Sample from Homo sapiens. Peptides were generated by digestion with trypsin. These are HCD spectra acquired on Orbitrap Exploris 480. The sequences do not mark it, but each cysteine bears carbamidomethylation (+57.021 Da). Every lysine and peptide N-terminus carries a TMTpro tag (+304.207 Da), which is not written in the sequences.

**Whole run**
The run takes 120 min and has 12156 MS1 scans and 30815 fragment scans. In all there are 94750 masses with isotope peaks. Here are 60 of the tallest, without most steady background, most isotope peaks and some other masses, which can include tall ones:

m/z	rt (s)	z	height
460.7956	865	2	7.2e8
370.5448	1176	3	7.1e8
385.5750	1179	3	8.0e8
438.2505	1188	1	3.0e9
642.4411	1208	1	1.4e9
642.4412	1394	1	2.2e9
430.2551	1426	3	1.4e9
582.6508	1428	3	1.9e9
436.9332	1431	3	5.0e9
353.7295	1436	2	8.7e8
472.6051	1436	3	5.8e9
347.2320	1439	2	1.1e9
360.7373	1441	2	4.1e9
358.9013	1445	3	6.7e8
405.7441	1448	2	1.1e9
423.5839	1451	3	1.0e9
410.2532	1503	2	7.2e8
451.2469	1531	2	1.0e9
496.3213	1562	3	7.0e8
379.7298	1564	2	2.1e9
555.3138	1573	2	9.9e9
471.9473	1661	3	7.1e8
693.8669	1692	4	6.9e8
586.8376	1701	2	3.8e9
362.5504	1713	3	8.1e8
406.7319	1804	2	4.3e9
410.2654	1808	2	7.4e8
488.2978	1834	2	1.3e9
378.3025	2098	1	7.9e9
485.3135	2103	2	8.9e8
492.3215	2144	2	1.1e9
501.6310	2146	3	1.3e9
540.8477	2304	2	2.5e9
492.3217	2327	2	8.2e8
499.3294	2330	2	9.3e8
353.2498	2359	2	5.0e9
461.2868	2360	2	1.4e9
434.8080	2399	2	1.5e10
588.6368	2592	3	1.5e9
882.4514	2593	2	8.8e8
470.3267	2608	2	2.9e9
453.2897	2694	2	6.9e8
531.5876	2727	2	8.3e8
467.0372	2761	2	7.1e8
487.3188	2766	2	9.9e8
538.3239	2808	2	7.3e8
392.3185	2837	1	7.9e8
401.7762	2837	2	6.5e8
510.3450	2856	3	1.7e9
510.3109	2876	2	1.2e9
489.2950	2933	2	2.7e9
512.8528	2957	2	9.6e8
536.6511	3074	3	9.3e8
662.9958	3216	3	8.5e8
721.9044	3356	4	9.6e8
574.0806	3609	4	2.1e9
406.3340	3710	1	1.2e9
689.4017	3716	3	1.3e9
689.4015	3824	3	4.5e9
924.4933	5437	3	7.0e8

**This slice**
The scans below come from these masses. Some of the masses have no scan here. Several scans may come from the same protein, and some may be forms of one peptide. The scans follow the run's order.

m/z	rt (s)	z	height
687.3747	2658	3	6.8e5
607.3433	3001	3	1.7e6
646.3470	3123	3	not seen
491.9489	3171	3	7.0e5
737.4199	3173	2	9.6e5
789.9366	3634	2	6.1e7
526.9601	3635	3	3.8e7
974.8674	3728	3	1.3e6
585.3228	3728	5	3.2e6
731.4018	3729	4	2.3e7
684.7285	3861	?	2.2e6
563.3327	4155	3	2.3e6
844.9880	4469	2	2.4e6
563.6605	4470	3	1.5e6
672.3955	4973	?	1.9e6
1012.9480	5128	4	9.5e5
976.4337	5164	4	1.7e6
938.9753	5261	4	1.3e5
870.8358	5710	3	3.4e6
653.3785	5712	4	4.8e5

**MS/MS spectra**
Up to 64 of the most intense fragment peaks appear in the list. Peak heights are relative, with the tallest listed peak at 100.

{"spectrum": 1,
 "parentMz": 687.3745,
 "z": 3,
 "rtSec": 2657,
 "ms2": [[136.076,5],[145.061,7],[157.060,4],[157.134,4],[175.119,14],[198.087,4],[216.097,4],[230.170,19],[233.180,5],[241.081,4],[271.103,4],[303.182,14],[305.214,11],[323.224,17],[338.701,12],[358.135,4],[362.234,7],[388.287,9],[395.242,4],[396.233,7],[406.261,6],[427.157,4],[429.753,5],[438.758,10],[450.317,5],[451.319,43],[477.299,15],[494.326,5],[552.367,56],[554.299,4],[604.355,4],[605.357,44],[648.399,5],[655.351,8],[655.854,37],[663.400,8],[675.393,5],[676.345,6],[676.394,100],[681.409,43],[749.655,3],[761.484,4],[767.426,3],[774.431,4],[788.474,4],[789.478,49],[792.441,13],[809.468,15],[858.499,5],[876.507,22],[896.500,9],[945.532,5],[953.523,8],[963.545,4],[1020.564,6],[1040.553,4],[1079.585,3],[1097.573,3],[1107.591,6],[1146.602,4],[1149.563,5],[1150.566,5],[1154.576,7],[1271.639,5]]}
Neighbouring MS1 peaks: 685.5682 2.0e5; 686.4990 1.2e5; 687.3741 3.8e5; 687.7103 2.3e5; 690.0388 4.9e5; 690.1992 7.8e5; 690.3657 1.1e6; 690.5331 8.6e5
What it could be: {"TAQALSSGSGSQETK": "99%"}
Source protein: Serine/threonine-protein kinase OSR1 (OXSR1, O95747)
Assigned peaks:
m/z 676.394: b4
m/z 552.367: y2
m/z 789.478: b5
m/z 605.357: b3
m/z 681.409: y3
m/z 451.319: y1
m/z 876.507: b6
m/z 477.299: b2
m/z 809.468: y4
m/z 792.441: y4-NH3
m/z 305.214: cleaved tag
m/z 896.500: y5
m/z 953.523: y6
m/z 663.400: y3-H2O
m/z 145.061: internal SG
m/z 396.233: y4-H2O++
m/z 1020.564: b8
m/z 1107.591: b9
m/z 406.261: b1
m/z 858.499: b6-H2O
m/z 1271.639: y10
m/z 648.399: a4
m/z 945.532: b7-H2O
m/z 1146.602: b10-H2O
m/z 963.545: b7
m/z 216.097: internal SQ
m/z 761.484: a5
m/z 1040.553: y7
m/z 198.087: internal SQ-H2O
m/z 1097.573: y8

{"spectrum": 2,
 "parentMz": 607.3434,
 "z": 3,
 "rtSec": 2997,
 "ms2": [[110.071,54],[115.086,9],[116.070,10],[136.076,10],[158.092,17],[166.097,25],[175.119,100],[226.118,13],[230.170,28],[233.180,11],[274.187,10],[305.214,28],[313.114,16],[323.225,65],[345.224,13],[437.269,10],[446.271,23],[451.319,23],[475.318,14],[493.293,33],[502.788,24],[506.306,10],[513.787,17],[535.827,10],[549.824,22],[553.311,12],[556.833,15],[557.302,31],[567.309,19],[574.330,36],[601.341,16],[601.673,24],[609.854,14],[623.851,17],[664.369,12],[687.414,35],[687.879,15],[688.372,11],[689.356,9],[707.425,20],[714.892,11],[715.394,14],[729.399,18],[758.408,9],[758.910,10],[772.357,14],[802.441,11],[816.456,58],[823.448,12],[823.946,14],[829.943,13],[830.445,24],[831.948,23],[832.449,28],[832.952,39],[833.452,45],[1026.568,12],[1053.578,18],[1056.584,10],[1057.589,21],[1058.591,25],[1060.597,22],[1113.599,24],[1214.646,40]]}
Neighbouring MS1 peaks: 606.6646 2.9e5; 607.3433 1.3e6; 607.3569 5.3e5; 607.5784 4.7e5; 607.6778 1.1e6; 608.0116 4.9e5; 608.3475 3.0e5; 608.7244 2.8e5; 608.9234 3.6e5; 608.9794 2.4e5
What it could be: not identified

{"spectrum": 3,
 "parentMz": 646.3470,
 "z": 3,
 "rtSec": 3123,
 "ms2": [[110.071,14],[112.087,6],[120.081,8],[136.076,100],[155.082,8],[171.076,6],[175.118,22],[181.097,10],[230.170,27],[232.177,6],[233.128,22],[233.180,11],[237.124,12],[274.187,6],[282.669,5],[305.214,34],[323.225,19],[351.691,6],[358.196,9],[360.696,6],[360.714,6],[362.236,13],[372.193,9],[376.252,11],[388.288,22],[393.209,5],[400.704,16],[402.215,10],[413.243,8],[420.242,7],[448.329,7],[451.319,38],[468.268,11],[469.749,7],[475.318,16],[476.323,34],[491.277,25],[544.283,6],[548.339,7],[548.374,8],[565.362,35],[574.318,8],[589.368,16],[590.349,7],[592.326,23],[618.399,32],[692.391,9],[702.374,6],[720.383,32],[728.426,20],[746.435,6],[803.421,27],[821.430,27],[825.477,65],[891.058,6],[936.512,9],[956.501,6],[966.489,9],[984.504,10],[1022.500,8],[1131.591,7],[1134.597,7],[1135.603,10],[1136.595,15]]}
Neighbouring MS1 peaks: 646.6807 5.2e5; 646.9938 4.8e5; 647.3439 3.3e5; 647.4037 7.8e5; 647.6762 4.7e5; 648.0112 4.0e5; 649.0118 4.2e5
What it could be: {"ADTQTYQPYNK": "99%"}
Source protein: Enhancer of rudimentary homolog (ERH, P84090)
Assigned peaks:
m/z 136.076: immonium Y
m/z 825.477: y4
m/z 451.319: y1
m/z 565.362: y2
m/z 305.214: cleaved tag
m/z 720.383: b4
m/z 803.421: b5-H2O
m/z 821.430: b5
m/z 491.277: b2
m/z 592.326: b3
m/z 728.426: y3
m/z 376.252: b1
m/z 936.512: y5-NH3
m/z 692.391: a4
m/z 966.489: b6-H2O
m/z 574.318: b3-H2O
m/z 413.243: y4++
m/z 548.339: y2-NH3
m/z 702.374: b4-H2O

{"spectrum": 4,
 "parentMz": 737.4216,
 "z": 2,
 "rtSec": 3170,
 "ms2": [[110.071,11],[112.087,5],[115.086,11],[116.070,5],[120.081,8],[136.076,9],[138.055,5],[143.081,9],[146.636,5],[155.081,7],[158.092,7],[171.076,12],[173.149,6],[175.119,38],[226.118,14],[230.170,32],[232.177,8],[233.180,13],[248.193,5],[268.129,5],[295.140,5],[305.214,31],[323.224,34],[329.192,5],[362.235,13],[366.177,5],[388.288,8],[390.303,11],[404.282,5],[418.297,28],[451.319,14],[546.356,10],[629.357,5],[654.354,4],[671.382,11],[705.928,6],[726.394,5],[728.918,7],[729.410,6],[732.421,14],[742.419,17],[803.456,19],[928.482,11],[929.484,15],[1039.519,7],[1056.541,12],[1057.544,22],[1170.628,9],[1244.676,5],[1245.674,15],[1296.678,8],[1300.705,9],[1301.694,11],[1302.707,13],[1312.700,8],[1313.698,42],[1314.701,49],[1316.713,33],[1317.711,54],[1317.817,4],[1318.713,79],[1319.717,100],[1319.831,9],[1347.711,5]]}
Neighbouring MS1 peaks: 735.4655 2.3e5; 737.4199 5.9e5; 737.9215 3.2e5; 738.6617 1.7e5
What it could be: {"LQGEAPQSALR": "99%"}
Source protein: TRIO and F-actin-binding protein (TRIOBP, Q9H2D6)
Assigned peaks:
m/z 175.119: y1
m/z 305.214: cleaved tag
m/z 418.297: b1
m/z 803.456: b5
m/z 742.419: y7
m/z 732.421: b4
m/z 1056.541: y10
m/z 928.482: y9
m/z 390.303: a1
m/z 671.382: y6
m/z 546.356: b2
m/z 158.092: y1-NH3
m/z 1039.519: y10-NH3
m/z 112.087: immonium R-NH3
m/z 654.354: y6-NH3

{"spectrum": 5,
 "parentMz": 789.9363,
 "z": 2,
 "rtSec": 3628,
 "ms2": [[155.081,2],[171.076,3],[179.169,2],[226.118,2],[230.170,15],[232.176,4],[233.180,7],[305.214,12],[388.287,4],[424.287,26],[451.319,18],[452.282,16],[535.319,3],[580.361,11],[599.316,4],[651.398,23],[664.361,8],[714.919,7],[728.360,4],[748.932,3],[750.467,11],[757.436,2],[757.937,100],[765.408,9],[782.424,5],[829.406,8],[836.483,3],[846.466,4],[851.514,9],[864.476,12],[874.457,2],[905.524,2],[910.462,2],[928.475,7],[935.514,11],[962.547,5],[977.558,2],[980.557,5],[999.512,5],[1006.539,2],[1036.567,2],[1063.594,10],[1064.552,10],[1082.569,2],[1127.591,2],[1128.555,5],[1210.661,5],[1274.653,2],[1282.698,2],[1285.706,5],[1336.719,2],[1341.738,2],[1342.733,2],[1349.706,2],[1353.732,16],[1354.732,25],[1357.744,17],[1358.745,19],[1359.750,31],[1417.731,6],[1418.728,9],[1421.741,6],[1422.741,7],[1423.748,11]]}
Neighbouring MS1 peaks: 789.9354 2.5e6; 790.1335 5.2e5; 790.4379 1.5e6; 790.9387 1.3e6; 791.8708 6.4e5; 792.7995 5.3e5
What it could be: {"FM[Oxidation]ETVAEK": "99%"}
Source protein: Clusterin (CLU, P10909)
Assigned peaks:
m/z 757.937: parent-CH4SO++
m/z 424.287: a1
m/z 651.398: y3
m/z 451.319: y1
m/z 452.282: b1
m/z 305.214: cleaved tag
m/z 864.476: b5-CH4SO
m/z 580.361: y2
m/z 935.514: b6-CH4SO
m/z 750.467: y4
m/z 1064.552: b7-CH4SO
m/z 1063.594: y7-CH4SO
m/z 765.408: b4-CH4SO
m/z 851.514: y5
m/z 664.361: b3-CH4SO
m/z 829.406: b4
m/z 928.475: b5
m/z 980.557: y6
m/z 1128.555: b7
m/z 999.512: b6
m/z 962.547: y6-H2O
m/z 728.360: b3
m/z 599.316: b2
m/z 535.319: b2-CH4SO
m/z 1127.591: y7
m/z 910.462: b5-H2O

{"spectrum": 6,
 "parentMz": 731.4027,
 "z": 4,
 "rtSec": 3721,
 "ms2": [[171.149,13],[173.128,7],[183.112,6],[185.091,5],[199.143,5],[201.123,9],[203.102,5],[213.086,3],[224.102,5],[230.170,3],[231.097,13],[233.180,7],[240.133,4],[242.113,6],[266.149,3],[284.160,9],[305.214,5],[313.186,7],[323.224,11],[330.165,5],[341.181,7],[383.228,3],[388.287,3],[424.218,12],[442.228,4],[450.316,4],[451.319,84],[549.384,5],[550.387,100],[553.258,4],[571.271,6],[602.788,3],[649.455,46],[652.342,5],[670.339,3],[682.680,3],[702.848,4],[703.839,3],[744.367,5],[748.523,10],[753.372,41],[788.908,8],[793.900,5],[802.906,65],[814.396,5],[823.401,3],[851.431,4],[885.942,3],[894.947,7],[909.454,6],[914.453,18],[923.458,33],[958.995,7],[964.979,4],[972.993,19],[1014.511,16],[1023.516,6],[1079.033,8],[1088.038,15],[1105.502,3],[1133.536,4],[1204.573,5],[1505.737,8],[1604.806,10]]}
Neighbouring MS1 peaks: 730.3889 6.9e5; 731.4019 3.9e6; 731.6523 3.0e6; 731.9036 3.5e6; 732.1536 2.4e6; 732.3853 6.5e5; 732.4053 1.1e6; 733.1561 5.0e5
What it could be: {"VTTVASHTSDSDVPSGVTEVVVK": "99%"}
Source protein: Clusterin (CLU, P10909)
Assigned peaks:
m/z 550.387: y2
m/z 451.319: y1
m/z 802.906: b13++
m/z 649.455: y3
m/z 753.372: b12++
m/z 923.458: b16++
m/z 972.993: b17++
m/z 914.453: b16-H2O++
m/z 1014.511: b18-H2O++
m/z 1088.038: b19++
m/z 231.097: internal TE
m/z 171.149: internal VV-CO
m/z 748.523: y4
m/z 1604.806: b13
m/z 201.123: internal TV
m/z 284.160: internal VPS
m/z 1079.033: b19-H2O++
m/z 1505.737: b12
m/z 894.947: b15++
m/z 341.181: internal VPSG
m/z 173.128: internal TV-CO
m/z 1023.516: b18++
m/z 571.271: internal PSGVTE
m/z 183.112: internal TV-H2O
m/z 242.113: internal PSG
m/z 185.091: internal PS
m/z 793.900: b13-H2O++
m/z 652.342: b10++
m/z 199.143: internal VV
m/z 744.367: b12-H2O++
m/z 224.102: internal PSG-H2O
m/z 305.214: cleaved tag
m/z 203.102: internal TT
m/z 330.165: internal VTE
m/z 851.431: b14++
m/z 442.228: internal PSGVT
m/z 885.942: b15-H2O++
m/z 266.149: internal VPS-H2O
m/z 213.086: internal TE-H2O

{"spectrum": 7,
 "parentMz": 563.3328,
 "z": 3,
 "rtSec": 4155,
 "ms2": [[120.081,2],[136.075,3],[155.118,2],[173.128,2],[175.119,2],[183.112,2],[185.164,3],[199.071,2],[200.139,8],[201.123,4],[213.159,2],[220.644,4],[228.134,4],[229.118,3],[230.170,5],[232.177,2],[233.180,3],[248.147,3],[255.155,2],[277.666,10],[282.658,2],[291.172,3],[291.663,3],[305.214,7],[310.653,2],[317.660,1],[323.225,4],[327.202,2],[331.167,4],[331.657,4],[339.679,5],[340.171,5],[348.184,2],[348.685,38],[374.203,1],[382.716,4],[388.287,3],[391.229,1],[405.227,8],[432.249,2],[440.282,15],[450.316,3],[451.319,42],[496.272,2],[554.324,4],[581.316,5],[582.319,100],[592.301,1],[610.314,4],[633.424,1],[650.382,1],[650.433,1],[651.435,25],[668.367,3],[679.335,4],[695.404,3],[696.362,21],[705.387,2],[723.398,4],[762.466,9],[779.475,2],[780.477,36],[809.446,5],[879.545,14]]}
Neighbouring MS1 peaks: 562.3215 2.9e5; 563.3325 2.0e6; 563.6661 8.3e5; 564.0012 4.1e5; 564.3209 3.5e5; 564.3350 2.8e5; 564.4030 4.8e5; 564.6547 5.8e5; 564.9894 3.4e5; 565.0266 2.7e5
What it could be: {"NYNLVESLK": "99%"}
Source protein: Heparin cofactor 2 (SERPIND1, P05546)
Assigned peaks:
m/z 582.319: b2
m/z 451.319: y1
m/z 780.477: y4
m/z 651.435: y3
m/z 696.362: b3
m/z 879.545: y5
m/z 762.466: y4-H2O
m/z 200.139: internal NL-CO
m/z 305.214: cleaved tag
m/z 809.446: b4
m/z 554.324: a2
m/z 228.134: internal NL
m/z 201.123: internal SL
m/z 679.335: b3-NH3
m/z 229.118: internal VE
m/z 668.367: a3
m/z 185.164: internal LV-CO
m/z 136.075: immonium Y
m/z 183.112: internal SL-H2O
m/z 173.128: internal SL-CO
m/z 327.202: internal NLV
m/z 213.159: internal LV
m/z 633.424: y3-H2O

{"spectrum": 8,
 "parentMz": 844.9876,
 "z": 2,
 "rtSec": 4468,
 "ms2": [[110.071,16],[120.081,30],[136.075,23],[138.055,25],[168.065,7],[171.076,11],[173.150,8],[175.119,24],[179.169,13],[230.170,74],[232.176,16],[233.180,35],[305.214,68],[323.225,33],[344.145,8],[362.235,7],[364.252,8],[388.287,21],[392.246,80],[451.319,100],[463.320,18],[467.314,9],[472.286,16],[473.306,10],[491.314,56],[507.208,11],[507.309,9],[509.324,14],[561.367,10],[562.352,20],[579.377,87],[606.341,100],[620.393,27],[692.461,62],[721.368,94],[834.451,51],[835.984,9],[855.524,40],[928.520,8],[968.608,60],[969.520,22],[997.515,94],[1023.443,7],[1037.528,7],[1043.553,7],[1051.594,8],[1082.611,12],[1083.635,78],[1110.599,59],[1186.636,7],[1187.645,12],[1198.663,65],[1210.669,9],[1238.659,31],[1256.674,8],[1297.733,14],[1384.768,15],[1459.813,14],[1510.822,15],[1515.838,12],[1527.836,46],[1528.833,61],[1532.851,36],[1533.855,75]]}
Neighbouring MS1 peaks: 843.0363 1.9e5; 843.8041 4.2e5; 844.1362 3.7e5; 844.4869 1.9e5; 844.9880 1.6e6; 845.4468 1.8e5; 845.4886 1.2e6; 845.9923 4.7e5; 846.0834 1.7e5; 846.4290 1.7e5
What it could be: {"SVN[Deamidated]DLYIQK": "99%"}
Source protein: Heparin cofactor 2 (SERPIND1, P05546)
Assigned peaks:
m/z 451.319: y1
m/z 606.341: b3
m/z 997.515: b6
m/z 721.368: b4
m/z 579.377: y2
m/z 392.246: b1
m/z 1083.635: y6
m/z 305.214: cleaved tag
m/z 1198.663: y7
m/z 692.461: y3
m/z 968.608: y5
m/z 1110.599: b7
m/z 491.314: b2
m/z 834.451: b5
m/z 855.524: y4
m/z 1238.659: b8
m/z 136.075: immonium Y
m/z 969.520: a6
m/z 562.352: y2-NH3
m/z 463.320: a2
m/z 1297.733: y8
m/z 507.208: internal N[Deamidated]DLY
m/z 473.306: b2-H2O
m/z 561.367: y2-H2O
m/z 835.984: parent-H2O++
m/z 1210.669: a8
m/z 364.252: a1
m/z 344.145: internal N[Deamidated]DL

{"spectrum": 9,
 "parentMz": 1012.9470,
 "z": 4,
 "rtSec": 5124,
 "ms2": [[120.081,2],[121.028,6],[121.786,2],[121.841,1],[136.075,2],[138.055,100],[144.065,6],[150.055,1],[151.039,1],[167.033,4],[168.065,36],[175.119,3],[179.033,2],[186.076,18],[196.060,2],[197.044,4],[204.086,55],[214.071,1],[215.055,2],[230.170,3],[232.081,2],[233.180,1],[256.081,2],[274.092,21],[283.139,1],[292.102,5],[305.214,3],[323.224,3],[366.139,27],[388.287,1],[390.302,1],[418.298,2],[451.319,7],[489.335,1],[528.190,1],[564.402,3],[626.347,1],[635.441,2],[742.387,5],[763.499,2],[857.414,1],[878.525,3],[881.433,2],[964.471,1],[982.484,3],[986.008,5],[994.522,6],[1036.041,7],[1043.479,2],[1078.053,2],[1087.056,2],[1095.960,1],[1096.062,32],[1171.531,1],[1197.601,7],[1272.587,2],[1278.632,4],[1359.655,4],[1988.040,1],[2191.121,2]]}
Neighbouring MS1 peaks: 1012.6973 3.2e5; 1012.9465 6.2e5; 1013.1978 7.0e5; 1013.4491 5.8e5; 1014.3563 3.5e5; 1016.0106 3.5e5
What it could be: {"LANLTQGEDQYYLR with an N-glycan of about 2061 Da, composition not settled": "90%"}
Source protein: Clusterin (CLU, P10909)
Assigned peaks:
m/z 138.055: HexNAc fragment oxonium
m/z 204.086: HexNAc oxonium
m/z 168.065: HexNAc-2H2O oxonium
m/z 1096.062: Y1++
m/z 366.139: HexHexNAc oxonium
m/z 186.076: HexNAc-H2O oxonium
m/z 1197.601: Y2++
m/z 994.522: Y0++
m/z 144.065: HexNAc fragment oxonium
m/z 742.387: y5
m/z 1359.655: Y4++
m/z 1278.632: Y3++
m/z 175.119: y1
m/z 305.214: cleaved tag
m/z 418.298: b1
m/z 2191.121: Y1
m/z 136.075: immonium Y
m/z 1043.479: y8
m/z 1272.587: y10
m/z 489.335: b2
m/z 528.190: Hex2HexNAc oxonium
m/z 857.414: y6
m/z 1988.040: Y0
m/z 390.302: a1
m/z 1171.531: y9

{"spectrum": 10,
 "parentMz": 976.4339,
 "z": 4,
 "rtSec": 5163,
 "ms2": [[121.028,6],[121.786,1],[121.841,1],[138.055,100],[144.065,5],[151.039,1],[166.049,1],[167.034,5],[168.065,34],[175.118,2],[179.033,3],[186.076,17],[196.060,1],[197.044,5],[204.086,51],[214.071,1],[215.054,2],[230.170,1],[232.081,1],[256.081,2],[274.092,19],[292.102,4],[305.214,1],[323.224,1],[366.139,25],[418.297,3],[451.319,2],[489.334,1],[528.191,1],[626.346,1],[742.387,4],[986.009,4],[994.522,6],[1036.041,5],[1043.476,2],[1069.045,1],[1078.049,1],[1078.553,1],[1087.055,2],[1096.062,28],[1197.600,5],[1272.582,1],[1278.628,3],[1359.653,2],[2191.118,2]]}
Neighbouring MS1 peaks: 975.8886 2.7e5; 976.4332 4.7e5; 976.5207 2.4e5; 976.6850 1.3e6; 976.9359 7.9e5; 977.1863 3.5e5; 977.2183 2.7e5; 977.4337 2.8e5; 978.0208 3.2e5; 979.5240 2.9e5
What it could be: {"LAN[Glycan:HexNAc4Hex5NeuAc1]LTQGEDQYYLR with an M+1 precursor": "90%"}
Source protein: Clusterin (CLU, P10909)
Assigned peaks:
m/z 138.055: HexNAc fragment oxonium
m/z 204.086: HexNAc oxonium
m/z 168.065: HexNAc-2H2O oxonium
m/z 1096.062: Y1++
m/z 366.139: HexHexNAc oxonium
m/z 274.092: NeuAc-H2O oxonium
m/z 186.076: HexNAc-H2O oxonium
m/z 994.522: Y0++
m/z 1197.600: Y2++
m/z 144.065: HexNAc fragment oxonium
m/z 742.387: y5
m/z 292.102: NeuAc oxonium
m/z 418.297: b1
m/z 1278.628: Y3++
m/z 2191.118: Y1
m/z 1359.653: Y4++
m/z 1043.476: y8
m/z 175.118: y1
m/z 1272.582: y10
m/z 489.334: b2
m/z 305.214: cleaved tag
m/z 528.191: Hex2HexNAc oxonium

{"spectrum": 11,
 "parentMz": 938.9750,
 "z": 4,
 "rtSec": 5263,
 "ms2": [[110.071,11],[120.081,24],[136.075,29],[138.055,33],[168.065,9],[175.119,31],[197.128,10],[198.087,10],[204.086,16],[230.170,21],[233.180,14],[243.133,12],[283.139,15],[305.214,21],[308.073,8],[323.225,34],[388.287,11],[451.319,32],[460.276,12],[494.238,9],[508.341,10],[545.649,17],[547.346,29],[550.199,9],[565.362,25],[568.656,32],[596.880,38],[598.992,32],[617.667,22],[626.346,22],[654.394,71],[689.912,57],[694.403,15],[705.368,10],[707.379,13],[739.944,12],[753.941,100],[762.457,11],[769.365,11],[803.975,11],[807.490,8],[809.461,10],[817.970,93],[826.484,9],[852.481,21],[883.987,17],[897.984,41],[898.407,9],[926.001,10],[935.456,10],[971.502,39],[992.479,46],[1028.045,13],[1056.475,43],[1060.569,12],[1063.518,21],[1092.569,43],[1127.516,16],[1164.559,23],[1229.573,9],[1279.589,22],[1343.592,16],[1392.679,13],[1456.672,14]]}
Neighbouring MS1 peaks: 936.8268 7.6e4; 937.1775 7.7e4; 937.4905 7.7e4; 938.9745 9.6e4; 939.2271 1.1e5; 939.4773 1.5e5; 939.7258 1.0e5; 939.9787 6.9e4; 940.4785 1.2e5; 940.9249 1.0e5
What it could be: {"KQVEVDAQQCM[Oxidation]LEILDTAGTEQFTAM[Oxidation]R": "99%"}
Source protein: Ras-related protein Rap-1b (RAP1B, P61224)
Assigned peaks:
m/z 753.941: b8++
m/z 817.970: b9++
m/z 654.394: b6++
m/z 689.912: b7++
m/z 992.479: y9-CH4SO
m/z 1056.475: y9
m/z 1092.569: b13++
m/z 897.984: b10++
m/z 971.502: b11++
m/z 596.880: b5++
m/z 175.119: y1
m/z 547.346: b4++
m/z 120.081: immonium F
m/z 1164.559: y11-CH4SO
m/z 1279.589: y12-CH4SO
m/z 1063.518: y10-CH4SO
m/z 305.214: cleaved tag
m/z 1127.516: y10
m/z 1343.592: y12
m/z 1456.672: y13
m/z 1028.045: b12++
m/z 1392.679: y13-CH4SO
m/z 243.133: internal LE
m/z 769.365: y6
m/z 705.368: y6-CH4SO
m/z 935.456: y8-CH4SO
m/z 809.461: b9-NH3++
m/z 898.407: y7
m/z 550.199: internal CM[Oxidation]LE
m/z 494.238: y4
m/z 308.073: internal CM[Oxidation]

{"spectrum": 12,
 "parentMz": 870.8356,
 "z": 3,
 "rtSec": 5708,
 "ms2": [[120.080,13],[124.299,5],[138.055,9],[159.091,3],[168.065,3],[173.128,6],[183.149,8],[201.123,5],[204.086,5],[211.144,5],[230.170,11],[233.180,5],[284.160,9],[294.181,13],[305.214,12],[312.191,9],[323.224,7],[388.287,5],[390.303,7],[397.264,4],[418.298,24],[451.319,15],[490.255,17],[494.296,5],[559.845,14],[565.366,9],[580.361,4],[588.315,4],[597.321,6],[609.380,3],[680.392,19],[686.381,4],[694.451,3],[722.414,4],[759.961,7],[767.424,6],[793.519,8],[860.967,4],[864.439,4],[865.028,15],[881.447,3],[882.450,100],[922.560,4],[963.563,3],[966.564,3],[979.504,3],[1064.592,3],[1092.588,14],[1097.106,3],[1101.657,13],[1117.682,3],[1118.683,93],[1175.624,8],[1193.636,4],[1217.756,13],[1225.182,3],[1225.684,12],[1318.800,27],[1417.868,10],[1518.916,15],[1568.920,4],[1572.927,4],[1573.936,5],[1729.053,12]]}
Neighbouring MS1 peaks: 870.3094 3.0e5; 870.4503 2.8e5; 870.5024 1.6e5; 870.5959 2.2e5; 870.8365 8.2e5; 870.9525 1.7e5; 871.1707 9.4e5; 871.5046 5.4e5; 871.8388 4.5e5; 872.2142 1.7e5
What it could be: {"LFDSDPITVTVPVEVSRK": "99%"}
Source protein: Clusterin (CLU, P10909)
Assigned peaks:
m/z 882.450: b5
m/z 1118.683: y7
m/z 1318.800: y9
m/z 418.298: b1
m/z 680.392: b3
m/z 865.028: y13++
m/z 1518.916: y11
m/z 451.319: y1
m/z 559.845: y7++
m/z 1092.588: b7
m/z 1217.756: y8
m/z 294.181: internal PIT-H2O
m/z 1101.657: y7-NH3
m/z 120.080: immonium F
m/z 305.214: cleaved tag
m/z 1729.053: y13
m/z 1417.868: y10
m/z 312.191: internal PIT
m/z 565.366: b2
m/z 183.149: internal PI-CO
m/z 1175.624: b8-H2O
m/z 793.519: y4
m/z 390.303: a1
m/z 759.961: y11++
m/z 767.424: b4
m/z 173.128: internal TV-CO
m/z 211.144: internal PI
m/z 201.123: internal TV
m/z 922.560: y5
m/z 1193.636: b8
m/z 864.439: b5-H2O
m/z 397.264: y4++
m/z 979.504: b6
m/z 609.380: y8++
m/z 1097.106: y17++
m/z 1064.592: a7
m/z 694.451: y3

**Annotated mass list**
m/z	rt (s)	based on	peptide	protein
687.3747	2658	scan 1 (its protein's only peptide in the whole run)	TAQALSSGSGSQETK	OXSR1 (rests on one peptide)
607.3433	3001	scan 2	unlabelled	-
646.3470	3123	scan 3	ADTQTYQPYNK	ERH
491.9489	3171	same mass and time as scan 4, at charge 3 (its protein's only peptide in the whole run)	LQGEAPQSALR	TRIOBP (rests on one peptide)
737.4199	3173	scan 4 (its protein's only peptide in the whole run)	LQGEAPQSALR	TRIOBP (rests on one peptide)
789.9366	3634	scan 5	FM[Oxidation]ETVAEK	CLU
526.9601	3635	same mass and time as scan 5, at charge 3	FM[Oxidation]ETVAEK	CLU
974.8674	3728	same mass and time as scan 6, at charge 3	VTTVASHTSDSDVPSGVTEVVVK	CLU
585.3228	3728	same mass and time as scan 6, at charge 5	VTTVASHTSDSDVPSGVTEVVVK	CLU
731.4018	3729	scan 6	VTTVASHTSDSDVPSGVTEVVVK	CLU
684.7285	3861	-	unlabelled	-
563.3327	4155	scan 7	NYNLVESLK	SERPIND1
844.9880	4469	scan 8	SVN[Deamidated]DLYIQK	SERPIND1
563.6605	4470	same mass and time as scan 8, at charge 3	SVN[Deamidated]DLYIQK	SERPIND1
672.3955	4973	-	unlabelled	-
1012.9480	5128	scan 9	LANLTQGEDQYYLR, glycosylated (about 2061 Da of glycan, composition uncertain)	CLU
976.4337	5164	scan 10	LAN[Glycan:HexNAc4Hex5NeuAc1]LTQGEDQYYLR with an M+1 precursor	CLU
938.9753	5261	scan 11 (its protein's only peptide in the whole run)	KQVEVDAQQCM[Oxidation]LEILDTAGTEQFTAM[Oxidation]R	RAP1B (rests on one peptide)
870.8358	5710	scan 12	LFDSDPITVTVPVEVSRK	CLU
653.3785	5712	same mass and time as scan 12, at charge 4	LFDSDPITVTVPVEVSRK	CLU

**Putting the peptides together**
- Scans 5, 6, 9, 10 and 12: 4 peptides of Clusterin (CLU, P10909). These scans cover residues 372-426 and 430-437 of its 449 residues.
- Scans 7 and 8: 2 peptides of Heparin cofactor 2 (SERPIND1, P05546). These scans cover residues 220-228 and 402-410 of its 499 residues.